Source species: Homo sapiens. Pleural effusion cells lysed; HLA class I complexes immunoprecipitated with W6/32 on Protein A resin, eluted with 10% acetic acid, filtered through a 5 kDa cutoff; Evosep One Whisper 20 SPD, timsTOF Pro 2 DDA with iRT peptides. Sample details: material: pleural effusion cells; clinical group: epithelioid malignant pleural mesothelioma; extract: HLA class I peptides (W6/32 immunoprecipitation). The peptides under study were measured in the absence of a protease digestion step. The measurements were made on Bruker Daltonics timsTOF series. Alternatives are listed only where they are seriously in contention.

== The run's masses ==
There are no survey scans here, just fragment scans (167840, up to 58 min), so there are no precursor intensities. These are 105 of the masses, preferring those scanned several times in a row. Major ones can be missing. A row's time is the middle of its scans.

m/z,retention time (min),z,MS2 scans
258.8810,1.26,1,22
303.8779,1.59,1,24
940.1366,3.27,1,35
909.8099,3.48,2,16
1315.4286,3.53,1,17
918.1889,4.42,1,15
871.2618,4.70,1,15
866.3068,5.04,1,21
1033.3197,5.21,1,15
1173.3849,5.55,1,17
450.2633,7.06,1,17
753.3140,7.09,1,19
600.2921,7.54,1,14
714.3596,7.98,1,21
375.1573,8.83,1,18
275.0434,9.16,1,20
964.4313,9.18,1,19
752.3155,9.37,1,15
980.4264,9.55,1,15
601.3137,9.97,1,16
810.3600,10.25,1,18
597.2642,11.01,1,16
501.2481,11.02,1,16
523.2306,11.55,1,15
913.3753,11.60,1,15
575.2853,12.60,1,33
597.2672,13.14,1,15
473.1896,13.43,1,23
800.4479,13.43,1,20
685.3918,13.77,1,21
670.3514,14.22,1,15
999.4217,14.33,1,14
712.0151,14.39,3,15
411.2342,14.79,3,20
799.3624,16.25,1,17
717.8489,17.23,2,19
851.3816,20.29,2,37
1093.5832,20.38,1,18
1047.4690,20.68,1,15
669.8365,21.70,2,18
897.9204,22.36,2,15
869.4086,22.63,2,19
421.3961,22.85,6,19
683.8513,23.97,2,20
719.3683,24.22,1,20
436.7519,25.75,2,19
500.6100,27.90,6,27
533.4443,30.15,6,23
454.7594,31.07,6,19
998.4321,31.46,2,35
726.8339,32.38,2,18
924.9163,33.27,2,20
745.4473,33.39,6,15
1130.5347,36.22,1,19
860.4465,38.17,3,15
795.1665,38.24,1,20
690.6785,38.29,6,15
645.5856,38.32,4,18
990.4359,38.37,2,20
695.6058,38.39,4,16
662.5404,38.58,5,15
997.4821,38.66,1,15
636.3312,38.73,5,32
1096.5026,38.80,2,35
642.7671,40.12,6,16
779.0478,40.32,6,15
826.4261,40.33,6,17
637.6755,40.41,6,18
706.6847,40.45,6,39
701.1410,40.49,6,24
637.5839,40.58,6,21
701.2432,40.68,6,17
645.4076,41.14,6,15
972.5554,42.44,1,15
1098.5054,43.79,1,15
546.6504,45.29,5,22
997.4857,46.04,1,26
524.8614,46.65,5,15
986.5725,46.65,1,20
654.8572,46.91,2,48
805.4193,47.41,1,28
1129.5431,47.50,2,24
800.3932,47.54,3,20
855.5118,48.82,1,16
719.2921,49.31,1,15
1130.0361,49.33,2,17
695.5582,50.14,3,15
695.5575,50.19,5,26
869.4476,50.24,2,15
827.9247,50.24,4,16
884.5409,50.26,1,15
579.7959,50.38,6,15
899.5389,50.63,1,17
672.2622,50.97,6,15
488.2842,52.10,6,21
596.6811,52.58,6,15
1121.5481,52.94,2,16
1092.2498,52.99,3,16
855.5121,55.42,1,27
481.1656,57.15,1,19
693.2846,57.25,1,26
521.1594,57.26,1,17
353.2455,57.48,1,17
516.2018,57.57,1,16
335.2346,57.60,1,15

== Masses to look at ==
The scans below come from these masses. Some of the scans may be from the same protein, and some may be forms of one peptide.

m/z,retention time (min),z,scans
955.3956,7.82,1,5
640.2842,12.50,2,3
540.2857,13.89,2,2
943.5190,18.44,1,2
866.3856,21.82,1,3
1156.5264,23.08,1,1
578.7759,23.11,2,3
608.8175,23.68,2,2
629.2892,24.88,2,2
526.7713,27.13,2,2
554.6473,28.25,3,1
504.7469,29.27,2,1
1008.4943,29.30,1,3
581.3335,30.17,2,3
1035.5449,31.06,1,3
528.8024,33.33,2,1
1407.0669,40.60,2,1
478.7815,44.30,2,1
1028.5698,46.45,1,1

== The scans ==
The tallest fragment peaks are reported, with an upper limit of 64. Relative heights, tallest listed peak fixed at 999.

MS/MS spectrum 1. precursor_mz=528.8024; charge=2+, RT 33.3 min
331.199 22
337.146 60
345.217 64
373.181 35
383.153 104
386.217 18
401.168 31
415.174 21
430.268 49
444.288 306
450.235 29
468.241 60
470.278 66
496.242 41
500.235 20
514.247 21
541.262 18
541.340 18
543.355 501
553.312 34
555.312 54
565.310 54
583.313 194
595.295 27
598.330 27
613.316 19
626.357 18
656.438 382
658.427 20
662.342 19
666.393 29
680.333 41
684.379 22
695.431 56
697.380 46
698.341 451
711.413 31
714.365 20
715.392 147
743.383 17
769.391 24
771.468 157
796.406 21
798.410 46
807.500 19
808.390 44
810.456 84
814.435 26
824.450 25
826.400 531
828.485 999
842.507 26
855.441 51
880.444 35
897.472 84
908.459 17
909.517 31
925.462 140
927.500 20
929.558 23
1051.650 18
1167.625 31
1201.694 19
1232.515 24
Interpreted peaks:
m/z 345.217: y3
m/z 383.153: b4-H2O
m/z 401.168: b4
m/z 444.288: y4
m/z 496.242: b5-H2O
m/z 514.247: b5
m/z 543.355: y5
m/z 595.295: b6-H2O
m/z 613.316: b6
m/z 656.438: y6
m/z 769.391: b8
m/z 771.468: y7
m/z 810.456: y8-H2O
m/z 828.485: y8
m/z 908.459: b9-NH3
m/z 909.517: y9-H2O
Match: EVGDIVVGRI (prob. 99%)
Source protein: Exosome complex component RRP4 (EXOSC2, Q13868)

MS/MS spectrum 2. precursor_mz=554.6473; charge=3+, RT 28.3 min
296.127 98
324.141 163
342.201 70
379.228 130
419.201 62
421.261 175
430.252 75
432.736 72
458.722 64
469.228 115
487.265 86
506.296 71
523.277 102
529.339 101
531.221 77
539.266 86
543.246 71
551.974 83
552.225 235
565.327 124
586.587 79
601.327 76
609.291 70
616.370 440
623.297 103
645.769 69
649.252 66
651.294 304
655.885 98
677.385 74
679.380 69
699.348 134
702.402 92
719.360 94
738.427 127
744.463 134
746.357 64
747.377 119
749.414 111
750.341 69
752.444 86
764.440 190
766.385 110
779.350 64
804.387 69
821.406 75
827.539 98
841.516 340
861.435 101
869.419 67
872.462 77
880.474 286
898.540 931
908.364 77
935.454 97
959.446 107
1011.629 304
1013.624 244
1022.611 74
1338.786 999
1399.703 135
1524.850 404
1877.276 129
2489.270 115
Interpreted peaks:
m/z 324.141: b2
m/z 421.261: y8++
m/z 529.339: y5
m/z 552.225: b5
m/z 616.370: y6
m/z 623.297: a6
m/z 651.294: b6
m/z 744.463: y7
m/z 746.357: b7-H2O
m/z 821.406: b8
m/z 841.516: y8
m/z 898.540: y9
m/z 1011.629: y10
m/z 1524.850: y15
Match: HWGGNVLGPKSVARIA (prob. 99%)
Source protein: Large ribosomal subunit protein eL8 (RPL7A, P62424)

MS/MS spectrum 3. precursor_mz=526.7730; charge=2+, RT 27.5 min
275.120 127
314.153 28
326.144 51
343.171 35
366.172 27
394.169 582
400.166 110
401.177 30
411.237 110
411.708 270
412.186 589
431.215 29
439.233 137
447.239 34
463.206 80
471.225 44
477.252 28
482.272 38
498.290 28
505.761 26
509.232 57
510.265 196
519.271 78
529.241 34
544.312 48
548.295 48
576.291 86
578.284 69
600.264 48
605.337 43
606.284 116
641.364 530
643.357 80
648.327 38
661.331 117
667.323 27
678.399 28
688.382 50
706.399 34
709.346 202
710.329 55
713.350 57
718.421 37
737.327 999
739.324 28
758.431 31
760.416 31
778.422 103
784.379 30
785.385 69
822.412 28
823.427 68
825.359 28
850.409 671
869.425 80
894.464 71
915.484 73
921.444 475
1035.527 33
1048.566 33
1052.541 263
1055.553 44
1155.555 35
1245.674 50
Interpreted peaks:
m/z 275.120: b2
m/z 394.169: b3-H2O
m/z 412.186: b3
m/z 439.233: int(PPMI)
m/z 463.206: int(HPPM)
m/z 509.232: b4
m/z 510.265: int(PPMIA)
m/z 544.312: y5
m/z 578.284: a5
m/z 606.284: b5
m/z 641.364: y6
m/z 737.327: b6
m/z 778.422: y7
m/z 822.412: a7
m/z 850.409: b7
m/z 915.484: y8
m/z 921.444: b8
m/z 1052.541: precursor
Match: HHHPPMIAL (prob. 99%)
Source protein: Transcriptional repressor protein YY1 (YY1, P25490)

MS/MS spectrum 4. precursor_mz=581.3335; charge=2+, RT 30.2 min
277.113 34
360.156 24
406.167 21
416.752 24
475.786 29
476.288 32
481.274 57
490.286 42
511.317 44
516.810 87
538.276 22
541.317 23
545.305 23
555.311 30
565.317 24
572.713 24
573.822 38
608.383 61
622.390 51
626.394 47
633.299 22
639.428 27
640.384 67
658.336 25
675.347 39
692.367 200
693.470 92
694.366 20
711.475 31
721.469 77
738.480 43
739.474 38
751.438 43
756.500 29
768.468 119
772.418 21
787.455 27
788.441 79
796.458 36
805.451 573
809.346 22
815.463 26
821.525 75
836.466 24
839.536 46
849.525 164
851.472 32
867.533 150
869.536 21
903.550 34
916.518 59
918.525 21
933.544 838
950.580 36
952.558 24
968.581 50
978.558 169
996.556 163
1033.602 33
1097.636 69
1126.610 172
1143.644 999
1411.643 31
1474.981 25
Interpreted peaks:
m/z 277.113: y2-H2O
m/z 516.810: y8++
m/z 608.383: b5-H2O
m/z 626.394: b5
m/z 675.347: y5-NH3
m/z 692.367: y5
m/z 711.475: a6
m/z 721.469: b6-H2O
m/z 739.474: b6
m/z 805.451: y6
m/z 839.536: a7
m/z 849.525: b7-H2O
m/z 867.533: b7
m/z 916.518: y7-NH3
m/z 933.544: y7
m/z 978.558: b8-H2O
Match: EVKLRLQEF (prob. 99%)
Source protein: Histone deacetylase 5 (HDAC5, Q9UQL6)

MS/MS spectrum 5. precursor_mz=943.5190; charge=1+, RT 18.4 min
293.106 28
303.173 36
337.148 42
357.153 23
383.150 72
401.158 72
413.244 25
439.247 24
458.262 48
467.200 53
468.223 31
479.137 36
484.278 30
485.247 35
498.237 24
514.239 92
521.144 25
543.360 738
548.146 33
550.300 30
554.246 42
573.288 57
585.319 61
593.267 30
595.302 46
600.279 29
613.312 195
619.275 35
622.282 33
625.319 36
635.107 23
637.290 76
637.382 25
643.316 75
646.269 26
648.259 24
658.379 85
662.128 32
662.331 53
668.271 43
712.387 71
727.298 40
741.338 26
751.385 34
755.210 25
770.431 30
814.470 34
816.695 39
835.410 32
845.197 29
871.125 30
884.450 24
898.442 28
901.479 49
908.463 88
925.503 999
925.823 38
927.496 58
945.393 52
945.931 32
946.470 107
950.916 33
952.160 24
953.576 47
Relative to scan 1, the neutral mass is about 113.08 Da lighter. Recurring here: that scan's b4, b5 and b6. Moved by the same mass: scan 1's y6 to 543.360 (y5 here), y7 to 658.379 (y6 here).
Interpreted peaks:
m/z 383.150: b4-H2O
m/z 401.158: b4
m/z 413.244: y4-NH3
m/z 514.239: b5
m/z 543.360: y5
m/z 585.319: a6
m/z 595.302: b6-H2O
m/z 613.312: b6
m/z 658.379: y6
m/z 712.387: b7
m/z 751.385: b8-H2O
m/z 814.470: y8
m/z 925.503: precursor-H2O
Match: EVGDIVVGR (prob. 99%)
Source protein: Exosome complex component RRP4 (EXOSC2, Q13868)

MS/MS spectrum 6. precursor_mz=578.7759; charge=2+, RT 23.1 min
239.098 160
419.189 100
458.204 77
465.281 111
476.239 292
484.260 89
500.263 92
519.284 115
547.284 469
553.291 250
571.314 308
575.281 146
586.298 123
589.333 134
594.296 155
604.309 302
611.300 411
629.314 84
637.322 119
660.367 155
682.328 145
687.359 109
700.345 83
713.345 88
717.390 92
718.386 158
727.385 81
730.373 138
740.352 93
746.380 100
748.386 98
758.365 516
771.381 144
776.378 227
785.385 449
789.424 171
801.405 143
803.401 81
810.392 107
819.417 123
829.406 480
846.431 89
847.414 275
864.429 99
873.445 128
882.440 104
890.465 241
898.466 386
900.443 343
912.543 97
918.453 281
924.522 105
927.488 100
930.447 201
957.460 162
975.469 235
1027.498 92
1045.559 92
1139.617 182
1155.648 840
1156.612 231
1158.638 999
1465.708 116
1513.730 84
Interpreted peaks:
m/z 239.098: y2
m/z 419.189: int(EFAA)
m/z 500.263: b4
m/z 611.300: b5-H2O
m/z 629.314: b5
m/z 748.386: a6
m/z 758.365: b6-H2O
m/z 776.378: b6
m/z 785.385: y7
m/z 819.417: a7
m/z 829.406: b7-H2O
m/z 847.414: b7
m/z 890.465: a8
m/z 898.466: y8
m/z 900.443: b8-H2O
m/z 918.453: b8
m/z 957.460: b9-H2O
m/z 975.469: b9
m/z 1027.498: y9
Match: EEIKEFAAGY (prob. 99%)
Source protein: Phospholipid hydroperoxide glutathione peroxidase GPX4 (GPX4, P36969)

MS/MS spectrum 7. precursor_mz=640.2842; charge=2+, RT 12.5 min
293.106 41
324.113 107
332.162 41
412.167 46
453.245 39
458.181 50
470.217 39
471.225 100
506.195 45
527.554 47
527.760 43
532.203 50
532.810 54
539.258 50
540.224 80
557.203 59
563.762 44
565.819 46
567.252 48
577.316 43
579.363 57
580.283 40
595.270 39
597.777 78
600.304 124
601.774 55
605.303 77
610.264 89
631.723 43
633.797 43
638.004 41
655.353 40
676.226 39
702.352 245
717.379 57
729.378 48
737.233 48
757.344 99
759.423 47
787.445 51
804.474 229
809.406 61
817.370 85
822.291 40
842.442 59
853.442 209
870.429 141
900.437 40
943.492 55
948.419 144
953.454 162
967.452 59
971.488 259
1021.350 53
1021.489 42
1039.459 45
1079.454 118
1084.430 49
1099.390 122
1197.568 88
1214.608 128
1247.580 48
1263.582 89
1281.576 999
Interpreted peaks:
m/z 332.162: b3
m/z 540.224: y9++
m/z 605.303: y5
m/z 702.352: y6
m/z 817.370: y7
m/z 948.419: y8
m/z 1079.454: y9
Match: TVMMDPNSTQR (prob. 90%)
Source protein: Exportin-5 (XPO5, Q9HAV4)

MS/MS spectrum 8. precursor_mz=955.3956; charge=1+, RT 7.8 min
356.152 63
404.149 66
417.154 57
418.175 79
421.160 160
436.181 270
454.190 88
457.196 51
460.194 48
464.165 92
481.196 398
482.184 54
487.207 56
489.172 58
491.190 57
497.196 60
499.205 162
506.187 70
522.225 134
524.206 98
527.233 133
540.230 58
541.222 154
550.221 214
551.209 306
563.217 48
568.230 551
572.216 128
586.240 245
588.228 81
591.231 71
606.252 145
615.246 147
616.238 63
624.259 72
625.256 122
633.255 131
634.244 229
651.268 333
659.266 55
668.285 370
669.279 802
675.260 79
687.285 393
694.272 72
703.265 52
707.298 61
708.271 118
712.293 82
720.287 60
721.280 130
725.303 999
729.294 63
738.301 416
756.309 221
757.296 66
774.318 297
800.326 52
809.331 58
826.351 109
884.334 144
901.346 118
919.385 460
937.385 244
Interpreted peaks:
m/z 356.152: int(GPNS)
m/z 457.196: y4
m/z 481.196: b5-H2O
m/z 482.184: b5-NH3
m/z 487.207: int(PNSTS)
m/z 499.205: b5
m/z 568.230: b6-H2O
m/z 586.240: b6
m/z 668.285: y6
m/z 669.279: b7-H2O
m/z 687.285: b7
m/z 707.298: y7-H2O
m/z 708.271: y7-NH3
m/z 725.303: y7
m/z 756.309: b8-H2O
m/z 757.296: b8-NH3
m/z 774.318: b8
m/z 809.331: y8-NH3
m/z 826.351: y8
m/z 937.385: precursor-H2O
Match: ETGPNSTSY (prob. 99%)
Source protein: Malonyl-CoA decarboxylase, mitochondrial (MLYCD, O95822)

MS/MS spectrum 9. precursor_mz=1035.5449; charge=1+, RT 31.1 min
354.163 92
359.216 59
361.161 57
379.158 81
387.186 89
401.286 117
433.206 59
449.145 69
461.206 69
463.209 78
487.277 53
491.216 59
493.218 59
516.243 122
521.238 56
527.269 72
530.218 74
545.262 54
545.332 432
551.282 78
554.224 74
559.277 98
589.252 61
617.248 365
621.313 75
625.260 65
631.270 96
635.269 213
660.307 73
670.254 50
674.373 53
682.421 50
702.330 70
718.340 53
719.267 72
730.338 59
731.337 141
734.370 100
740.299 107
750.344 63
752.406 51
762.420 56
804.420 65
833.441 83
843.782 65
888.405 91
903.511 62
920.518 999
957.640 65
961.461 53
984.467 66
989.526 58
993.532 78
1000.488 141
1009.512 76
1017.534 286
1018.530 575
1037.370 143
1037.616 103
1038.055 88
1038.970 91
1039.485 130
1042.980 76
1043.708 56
Interpreted peaks:
m/z 387.186: int(EGSI)
m/z 401.286: y3
m/z 433.206: int(VFEG)
m/z 491.216: b4
m/z 530.218: b5-H2O
m/z 545.332: y5
m/z 617.248: b6-H2O
m/z 635.269: b6
m/z 674.373: y6
m/z 730.338: b7-H2O
m/z 804.420: y7-NH3
m/z 903.511: y8-NH3
m/z 920.518: y8
m/z 1017.534: precursor-H2O
m/z 1018.530: precursor-NH3
Match: DVFEGSIIR (prob. 99%)
Source protein: Exosome RNA helicase MTR4 (MTREX, P42285)

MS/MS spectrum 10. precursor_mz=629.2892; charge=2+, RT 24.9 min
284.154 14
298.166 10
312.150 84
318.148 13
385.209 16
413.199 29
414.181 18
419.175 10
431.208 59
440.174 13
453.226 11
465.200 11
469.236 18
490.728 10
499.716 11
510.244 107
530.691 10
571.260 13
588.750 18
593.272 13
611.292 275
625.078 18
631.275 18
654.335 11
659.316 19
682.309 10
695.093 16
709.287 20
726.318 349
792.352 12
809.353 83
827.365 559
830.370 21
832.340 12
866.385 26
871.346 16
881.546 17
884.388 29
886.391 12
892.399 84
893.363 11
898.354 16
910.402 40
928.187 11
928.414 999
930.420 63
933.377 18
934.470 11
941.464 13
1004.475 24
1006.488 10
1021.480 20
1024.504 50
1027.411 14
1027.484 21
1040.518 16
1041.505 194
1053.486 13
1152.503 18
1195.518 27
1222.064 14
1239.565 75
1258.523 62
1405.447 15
Interpreted peaks:
m/z 312.150: b3-H2O
m/z 413.199: b4-H2O
m/z 414.181: y7++
m/z 419.175: int(TTDT)
m/z 431.208: b4
m/z 453.226: y3
m/z 510.244: y4
m/z 593.272: y5-H2O
m/z 611.292: y5
m/z 709.287: y6-NH3
m/z 726.318: y6
m/z 809.353: y7-H2O
m/z 827.365: y7
m/z 910.402: y8-H2O
m/z 928.414: y8
m/z 1041.505: y9
Match: DTITTDTGFMR (prob. 99%)
Source protein: Exosome complex component RRP4 (EXOSC2, Q13868)

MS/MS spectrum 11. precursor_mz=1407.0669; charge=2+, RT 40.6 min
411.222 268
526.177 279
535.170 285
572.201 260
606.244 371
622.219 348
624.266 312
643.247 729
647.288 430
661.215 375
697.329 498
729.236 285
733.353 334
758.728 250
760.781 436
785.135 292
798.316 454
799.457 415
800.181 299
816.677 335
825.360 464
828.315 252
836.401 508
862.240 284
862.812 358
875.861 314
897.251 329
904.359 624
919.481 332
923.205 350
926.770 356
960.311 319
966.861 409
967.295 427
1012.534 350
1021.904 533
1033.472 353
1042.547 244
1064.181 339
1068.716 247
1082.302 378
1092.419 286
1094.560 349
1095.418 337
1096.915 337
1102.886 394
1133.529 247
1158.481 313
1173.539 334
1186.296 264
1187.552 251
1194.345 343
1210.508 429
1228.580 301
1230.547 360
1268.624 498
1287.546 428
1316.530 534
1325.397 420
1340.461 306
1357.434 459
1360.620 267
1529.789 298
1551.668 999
Interpreted peaks: nothing assigned
Match: no confident match

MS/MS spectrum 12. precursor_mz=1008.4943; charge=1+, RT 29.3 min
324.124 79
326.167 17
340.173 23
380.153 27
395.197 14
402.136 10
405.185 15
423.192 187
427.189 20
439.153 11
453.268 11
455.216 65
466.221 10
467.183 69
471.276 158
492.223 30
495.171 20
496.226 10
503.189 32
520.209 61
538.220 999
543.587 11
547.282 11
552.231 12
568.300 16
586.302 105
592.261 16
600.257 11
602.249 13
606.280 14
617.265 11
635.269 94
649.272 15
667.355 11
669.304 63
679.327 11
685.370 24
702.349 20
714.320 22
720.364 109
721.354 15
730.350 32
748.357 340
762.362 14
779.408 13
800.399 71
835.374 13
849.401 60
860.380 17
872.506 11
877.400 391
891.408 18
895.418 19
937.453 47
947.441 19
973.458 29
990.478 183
Interpreted peaks:
m/z 324.124: b3
m/z 326.167: int(DPI)
m/z 395.197: a4
m/z 405.185: b4-H2O
m/z 423.192: b4
m/z 453.268: y4-H2O
m/z 455.216: int(DPIE)
m/z 467.183: int(HDVD)
m/z 471.276: y4
m/z 520.209: b5-H2O
m/z 538.220: b5
m/z 568.300: y5-H2O
m/z 586.302: y5
m/z 617.265: b6-H2O
m/z 635.269: b6
m/z 667.355: y6-H2O
m/z 685.370: y6
m/z 720.364: a7
m/z 730.350: b7-H2O
m/z 748.357: b7
m/z 800.399: y7
m/z 849.401: a8
m/z 877.400: b8
m/z 937.453: y8
m/z 990.478: precursor-H2O
Match: AHDVDPIEL (prob. 99%)
Source protein: Large ribosomal subunit protein eL8 (RPL7A, P62424)

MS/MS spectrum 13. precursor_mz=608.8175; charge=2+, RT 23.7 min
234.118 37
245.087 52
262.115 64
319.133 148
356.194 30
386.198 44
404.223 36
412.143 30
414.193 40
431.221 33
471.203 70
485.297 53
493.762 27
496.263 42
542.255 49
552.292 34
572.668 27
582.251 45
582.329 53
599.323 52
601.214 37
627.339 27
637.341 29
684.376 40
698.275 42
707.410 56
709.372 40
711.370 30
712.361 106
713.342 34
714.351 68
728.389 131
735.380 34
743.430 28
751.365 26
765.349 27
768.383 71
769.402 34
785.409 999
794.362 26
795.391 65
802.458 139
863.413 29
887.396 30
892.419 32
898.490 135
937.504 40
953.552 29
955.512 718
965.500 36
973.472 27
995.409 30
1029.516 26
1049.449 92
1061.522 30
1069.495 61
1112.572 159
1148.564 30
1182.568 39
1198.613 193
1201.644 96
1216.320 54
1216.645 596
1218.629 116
Interpreted peaks:
m/z 234.118: a2
m/z 245.087: b2-NH3
m/z 262.115: b2
m/z 319.133: b3
m/z 356.194: int(GIGQ)
m/z 414.193: int(IGQD)
m/z 485.297: y4
m/z 582.329: y5-H2O
m/z 711.370: y6-NH3
m/z 728.389: y6
m/z 768.383: y7-NH3
m/z 785.409: y7
m/z 898.490: y8
m/z 937.504: y9-H2O
m/z 955.512: y9
m/z 973.472: b9
Match: NFGIGQDIQPK (prob. 95%)
Source protein: Large ribosomal subunit protein eL8 (RPL7A, P62424)

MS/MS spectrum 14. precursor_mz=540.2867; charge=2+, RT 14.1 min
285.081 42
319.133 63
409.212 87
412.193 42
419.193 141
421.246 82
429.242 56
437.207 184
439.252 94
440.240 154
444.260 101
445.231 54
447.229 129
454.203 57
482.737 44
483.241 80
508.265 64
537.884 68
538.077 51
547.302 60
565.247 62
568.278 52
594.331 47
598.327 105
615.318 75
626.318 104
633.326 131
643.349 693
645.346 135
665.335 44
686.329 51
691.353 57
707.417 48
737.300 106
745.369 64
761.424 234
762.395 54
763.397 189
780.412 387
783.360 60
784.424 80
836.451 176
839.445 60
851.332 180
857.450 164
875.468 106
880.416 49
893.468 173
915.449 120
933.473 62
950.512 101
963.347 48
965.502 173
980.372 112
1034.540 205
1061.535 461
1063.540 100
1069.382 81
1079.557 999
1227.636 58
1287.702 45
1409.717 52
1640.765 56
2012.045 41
Interpreted peaks:
m/z 319.133: y2
m/z 409.212: a4
m/z 419.193: b4-H2O
m/z 437.207: b4
m/z 440.240: y7++
m/z 447.229: y3
m/z 615.318: b6-H2O
m/z 626.318: y5-NH3
m/z 633.326: b6
m/z 643.349: y5
m/z 761.424: b7
m/z 780.412: y6
m/z 857.450: b8-H2O
m/z 875.468: b8
m/z 933.473: y8-NH3
m/z 950.512: y8
m/z 1079.557: precursor
Match: EAVHPVKNW (prob. 99%)
Source protein: Malonyl-CoA decarboxylase, mitochondrial (MLYCD, O95822)

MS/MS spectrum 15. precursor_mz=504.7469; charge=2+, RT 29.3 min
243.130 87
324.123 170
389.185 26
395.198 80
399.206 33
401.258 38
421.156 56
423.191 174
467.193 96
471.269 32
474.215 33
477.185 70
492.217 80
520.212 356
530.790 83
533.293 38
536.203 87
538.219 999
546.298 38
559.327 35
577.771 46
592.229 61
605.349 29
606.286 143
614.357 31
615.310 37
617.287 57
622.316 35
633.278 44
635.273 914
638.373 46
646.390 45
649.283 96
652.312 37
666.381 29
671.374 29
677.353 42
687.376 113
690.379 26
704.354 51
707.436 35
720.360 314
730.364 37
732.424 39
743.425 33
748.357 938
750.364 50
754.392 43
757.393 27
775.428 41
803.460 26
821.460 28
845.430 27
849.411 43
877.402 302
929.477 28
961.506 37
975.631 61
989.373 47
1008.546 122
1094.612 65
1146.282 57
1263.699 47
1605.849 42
Same neutral mass as scan 12, in a different charge state and at about the same time. Recurring here: scan 12's b3, b4, b5, b6, b7, b8 and y4.
Interpreted peaks:
m/z 243.130: y2-H2O
m/z 324.123: b3
m/z 395.198: a4
m/z 423.191: b4
m/z 471.269: y4
m/z 520.212: b5-H2O
m/z 538.219: b5
m/z 635.273: b6
m/z 720.360: a7
m/z 730.364: b7-H2O
m/z 748.357: b7
m/z 849.411: a8
m/z 877.402: b8
Match: AHDVDPIEL (prob. 98%)
Source protein: Large ribosomal subunit protein eL8 (RPL7A, P62424)

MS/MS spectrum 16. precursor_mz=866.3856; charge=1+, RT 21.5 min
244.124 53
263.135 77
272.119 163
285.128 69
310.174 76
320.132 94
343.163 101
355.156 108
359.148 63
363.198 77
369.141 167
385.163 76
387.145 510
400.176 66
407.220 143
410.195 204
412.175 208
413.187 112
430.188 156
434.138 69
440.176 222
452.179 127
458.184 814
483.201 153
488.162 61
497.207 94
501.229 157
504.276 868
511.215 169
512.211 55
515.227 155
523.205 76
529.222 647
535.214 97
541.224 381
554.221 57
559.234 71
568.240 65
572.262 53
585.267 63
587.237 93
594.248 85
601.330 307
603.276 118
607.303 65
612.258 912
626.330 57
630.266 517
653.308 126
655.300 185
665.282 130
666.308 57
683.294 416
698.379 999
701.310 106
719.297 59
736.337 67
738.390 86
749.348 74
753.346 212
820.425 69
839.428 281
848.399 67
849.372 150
Interpreted peaks:
m/z 244.124: int(AAT)
m/z 272.119: int(AAE)
m/z 343.163: int(AAEA)
m/z 359.148: a4
m/z 369.141: b4-H2O
m/z 387.145: b4
m/z 430.188: a5
m/z 440.176: b5-H2O
m/z 458.184: b5
m/z 501.229: a6
m/z 511.215: b6-H2O
m/z 512.211: b6-H2O 13C
m/z 529.222: b6
m/z 612.258: b7-H2O
m/z 630.266: b7
m/z 683.294: b8-H2O
m/z 701.310: b8
Match: DAAEAATAF (prob. 98%)
Source protein: ATPase WRNIP1 (WRNIP1, Q96S55)

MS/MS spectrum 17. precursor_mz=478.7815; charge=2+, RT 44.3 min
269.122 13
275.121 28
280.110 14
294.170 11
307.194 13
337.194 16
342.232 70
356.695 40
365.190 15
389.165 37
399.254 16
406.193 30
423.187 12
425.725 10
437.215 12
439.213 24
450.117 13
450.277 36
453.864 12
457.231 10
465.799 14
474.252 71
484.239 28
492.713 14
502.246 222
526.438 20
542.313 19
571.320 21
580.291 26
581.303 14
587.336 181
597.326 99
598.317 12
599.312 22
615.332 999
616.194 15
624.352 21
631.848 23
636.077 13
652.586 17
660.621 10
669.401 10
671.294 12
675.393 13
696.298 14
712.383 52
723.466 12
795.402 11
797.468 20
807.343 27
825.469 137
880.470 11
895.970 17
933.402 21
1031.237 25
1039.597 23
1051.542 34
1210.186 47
Interpreted peaks:
m/z 275.121: b2
m/z 342.232: y3
m/z 356.695: b7++
m/z 365.190: int(HGGL)
m/z 389.165: b4
m/z 474.252: a5
m/z 484.239: b5-H2O
m/z 502.246: b5
m/z 587.336: a6
m/z 597.326: b6-H2O
m/z 615.332: b6
m/z 712.383: b7
m/z 797.468: a8
m/z 825.469: b8
Match: HHGGLLPIL (prob. 99%)
Source protein: Exosome RNA helicase MTR4 (MTREX, P42285)

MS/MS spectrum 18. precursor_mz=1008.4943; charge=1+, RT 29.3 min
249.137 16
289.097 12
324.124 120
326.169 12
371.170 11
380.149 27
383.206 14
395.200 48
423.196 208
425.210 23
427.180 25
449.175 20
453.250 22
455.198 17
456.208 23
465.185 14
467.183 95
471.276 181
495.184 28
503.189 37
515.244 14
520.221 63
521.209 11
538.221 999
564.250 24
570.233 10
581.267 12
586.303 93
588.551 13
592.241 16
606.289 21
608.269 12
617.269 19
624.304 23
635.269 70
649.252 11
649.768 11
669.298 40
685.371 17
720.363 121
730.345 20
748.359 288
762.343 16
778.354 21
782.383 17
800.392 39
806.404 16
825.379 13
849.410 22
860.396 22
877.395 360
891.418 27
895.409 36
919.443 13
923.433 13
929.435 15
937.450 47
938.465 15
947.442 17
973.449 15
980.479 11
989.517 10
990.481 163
Same precursor as scan 12 and at about the same time. Shared peaks include scan 12's b6, b7, b8, y4, y5, y6, y7 and y8.
Interpreted peaks:
m/z 324.124: b3
m/z 326.169: int(DPI)
m/z 395.200: a4
m/z 423.196: b4
m/z 427.180: int(DVDP)
m/z 467.183: int(HDVD)
m/z 471.276: y4
m/z 538.221: b5
m/z 586.303: y5
m/z 617.269: b6-H2O
m/z 635.269: b6
m/z 685.371: y6
m/z 720.363: a7
m/z 730.345: b7-H2O
m/z 748.359: b7
m/z 782.383: y7-H2O
m/z 800.392: y7
m/z 849.410: a8
m/z 877.395: b8
m/z 919.443: y8-H2O
m/z 937.450: y8
m/z 938.465: y8 13C
m/z 990.481: precursor-H2O
Match: AHDVDPIEL (prob. 99%)
Source protein: Large ribosomal subunit protein eL8 (RPL7A, P62424)

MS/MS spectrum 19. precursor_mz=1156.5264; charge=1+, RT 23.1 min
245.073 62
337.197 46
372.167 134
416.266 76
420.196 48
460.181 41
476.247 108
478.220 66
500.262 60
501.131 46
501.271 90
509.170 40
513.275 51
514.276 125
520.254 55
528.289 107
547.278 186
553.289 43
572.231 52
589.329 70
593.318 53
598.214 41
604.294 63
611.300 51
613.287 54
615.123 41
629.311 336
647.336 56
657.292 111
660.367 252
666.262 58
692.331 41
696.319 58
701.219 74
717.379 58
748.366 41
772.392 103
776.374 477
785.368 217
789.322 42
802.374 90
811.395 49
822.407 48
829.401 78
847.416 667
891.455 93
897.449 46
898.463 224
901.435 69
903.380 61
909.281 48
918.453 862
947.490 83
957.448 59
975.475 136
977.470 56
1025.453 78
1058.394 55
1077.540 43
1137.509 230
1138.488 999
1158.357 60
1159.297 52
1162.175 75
The same neutral mass as scan 6, at another charge and at about the same time. The peaks in common include that scan's b4, b5, b6, b7, b8, b9, y7 and y8.
Interpreted peaks:
m/z 372.167: b3
m/z 476.247: int(KEFA)
m/z 500.262: b4
m/z 611.300: b5-H2O
m/z 629.311: b5
m/z 657.292: y6
m/z 776.374: b6
m/z 785.368: y7
m/z 829.401: b7-H2O
m/z 847.416: b7
m/z 898.463: y8
m/z 901.435: b8-NH3
m/z 918.453: b8
m/z 947.490: a9
m/z 957.448: b9-H2O
m/z 975.475: b9
Match: EEIKEFAAGY (prob. 90%)
Source protein: Phospholipid hydroperoxide glutathione peroxidase GPX4 (GPX4, P36969)

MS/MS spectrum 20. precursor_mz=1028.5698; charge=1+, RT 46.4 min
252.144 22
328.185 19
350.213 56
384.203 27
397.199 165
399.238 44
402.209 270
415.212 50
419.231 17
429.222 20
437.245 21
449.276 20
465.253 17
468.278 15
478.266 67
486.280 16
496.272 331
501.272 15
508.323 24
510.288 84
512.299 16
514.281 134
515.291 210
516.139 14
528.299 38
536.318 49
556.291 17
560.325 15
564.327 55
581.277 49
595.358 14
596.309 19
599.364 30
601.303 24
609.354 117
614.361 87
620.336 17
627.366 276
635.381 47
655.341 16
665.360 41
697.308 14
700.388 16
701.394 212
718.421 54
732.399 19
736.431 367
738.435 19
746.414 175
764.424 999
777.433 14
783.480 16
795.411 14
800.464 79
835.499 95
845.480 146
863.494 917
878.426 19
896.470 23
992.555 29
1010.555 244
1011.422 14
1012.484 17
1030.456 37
Interpreted peaks:
m/z 328.185: b3
m/z 350.213: int(VLH)
m/z 384.203: y3-H2O
m/z 397.199: b4-H2O
m/z 402.209: y3
m/z 415.212: b4
m/z 437.245: int(SVLH)
m/z 496.272: b5-H2O
m/z 514.281: b5
m/z 515.291: y4
m/z 599.364: a6
m/z 609.354: b6-H2O
m/z 614.361: y5
m/z 627.366: b6
m/z 701.394: y6
m/z 736.431: a7
m/z 746.414: b7-H2O
m/z 764.424: b7
m/z 800.464: y7
m/z 835.499: a8
m/z 845.480: b8-H2O
m/z 863.494: b8
m/z 1010.555: precursor-H2O
Match: EVVSVLHVF (prob. 99%)
Source protein: UPF0415 protein C7orf25 (C7orf25, Q9BPX7)

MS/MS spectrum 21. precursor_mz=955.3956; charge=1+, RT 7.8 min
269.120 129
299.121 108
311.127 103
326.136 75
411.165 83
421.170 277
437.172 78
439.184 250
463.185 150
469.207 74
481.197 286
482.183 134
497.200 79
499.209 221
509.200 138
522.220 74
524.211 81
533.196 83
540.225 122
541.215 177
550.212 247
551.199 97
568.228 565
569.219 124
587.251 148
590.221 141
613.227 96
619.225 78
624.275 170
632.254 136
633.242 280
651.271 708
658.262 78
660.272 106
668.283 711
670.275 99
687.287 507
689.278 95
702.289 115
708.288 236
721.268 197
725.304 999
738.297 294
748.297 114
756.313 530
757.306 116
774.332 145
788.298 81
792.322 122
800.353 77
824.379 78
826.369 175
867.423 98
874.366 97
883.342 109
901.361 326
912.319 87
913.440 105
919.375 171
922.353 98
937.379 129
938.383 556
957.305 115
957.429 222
Same precursor as scan 8 and at about the same time. Shared peaks include scan 8's b5, b7, b8, y6 and y7.
Interpreted peaks:
m/z 269.120: int(GPN)
m/z 439.184: y4-H2O
m/z 481.197: b5-H2O
m/z 482.183: b5-NH3
m/z 499.209: b5
m/z 568.228: b6-H2O
m/z 569.219: b6-NH3
m/z 668.283: y6
m/z 670.275: b7-NH3
m/z 687.287: b7
m/z 708.288: y7-NH3
m/z 725.304: y7
m/z 756.313: b8-H2O
m/z 757.306: b8-NH3
m/z 774.332: b8
m/z 937.379: precursor-H2O
m/z 938.383: precursor-NH3
Match: ETGPNSTSY (prob. 99%)
Source protein: Malonyl-CoA decarboxylase, mitochondrial (MLYCD, O95822)

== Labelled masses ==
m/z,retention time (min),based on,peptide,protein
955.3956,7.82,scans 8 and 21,ETGPNSTSY,MLYCD
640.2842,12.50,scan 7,TVMMDPNSTQR,XPO5
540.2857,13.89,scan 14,EAVHPVKNW,MLYCD
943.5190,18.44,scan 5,EVGDIVVGR,EXOSC2
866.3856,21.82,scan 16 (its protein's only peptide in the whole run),DAAEAATAF,WRNIP1 (rests on one peptide)
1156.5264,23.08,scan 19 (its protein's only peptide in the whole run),EEIKEFAAGY,GPX4 (rests on one peptide)
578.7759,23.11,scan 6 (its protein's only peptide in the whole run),EEIKEFAAGY,GPX4 (rests on one peptide)
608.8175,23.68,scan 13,NFGIGQDIQPK,RPL7A
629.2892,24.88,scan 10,DTITTDTGFMR,EXOSC2
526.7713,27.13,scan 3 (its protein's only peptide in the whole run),HHHPPMIAL,YY1 (rests on one peptide)
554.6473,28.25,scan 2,HWGGNVLGPKSVARIA,RPL7A
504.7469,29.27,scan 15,AHDVDPIEL,RPL7A
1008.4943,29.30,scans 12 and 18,AHDVDPIEL,RPL7A
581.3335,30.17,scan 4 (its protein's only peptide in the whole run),EVKLRLQEF,HDAC5 (rests on one peptide)
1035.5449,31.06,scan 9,DVFEGSIIR,MTREX
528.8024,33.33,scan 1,EVGDIVVGRI,EXOSC2
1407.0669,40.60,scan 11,unassigned,-
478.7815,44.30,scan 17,HHGGLLPIL,MTREX
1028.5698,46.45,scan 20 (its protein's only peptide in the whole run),EVVSVLHVF,C7orf25 (rests on one peptide)

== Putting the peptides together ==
- Scans 1, 5 and 10: 3 peptides of Exosome complex component RRP4 (EXOSC2, Q13868). These scans cover residues 31-41 and 79-88 of its 293 residues.
- Scans 2, 12, 13, 15 and 18: 3 peptides of Large ribosomal subunit protein eL8 (RPL7A, P62424). These scans cover residues 38-48, 158-166 and 236-251 of its 266 residues.
- Scans 8, 14 and 21: 2 peptides of Malonyl-CoA decarboxylase, mitochondrial (MLYCD, O95822). These scans cover residues 216-224 and 460-468 of its 493 residues.
- Scans 9 and 17: 2 peptides of Exosome RNA helicase MTR4 (MTREX, P42285). These scans cover residues 455-463 and 987-995 of its 1042 residues.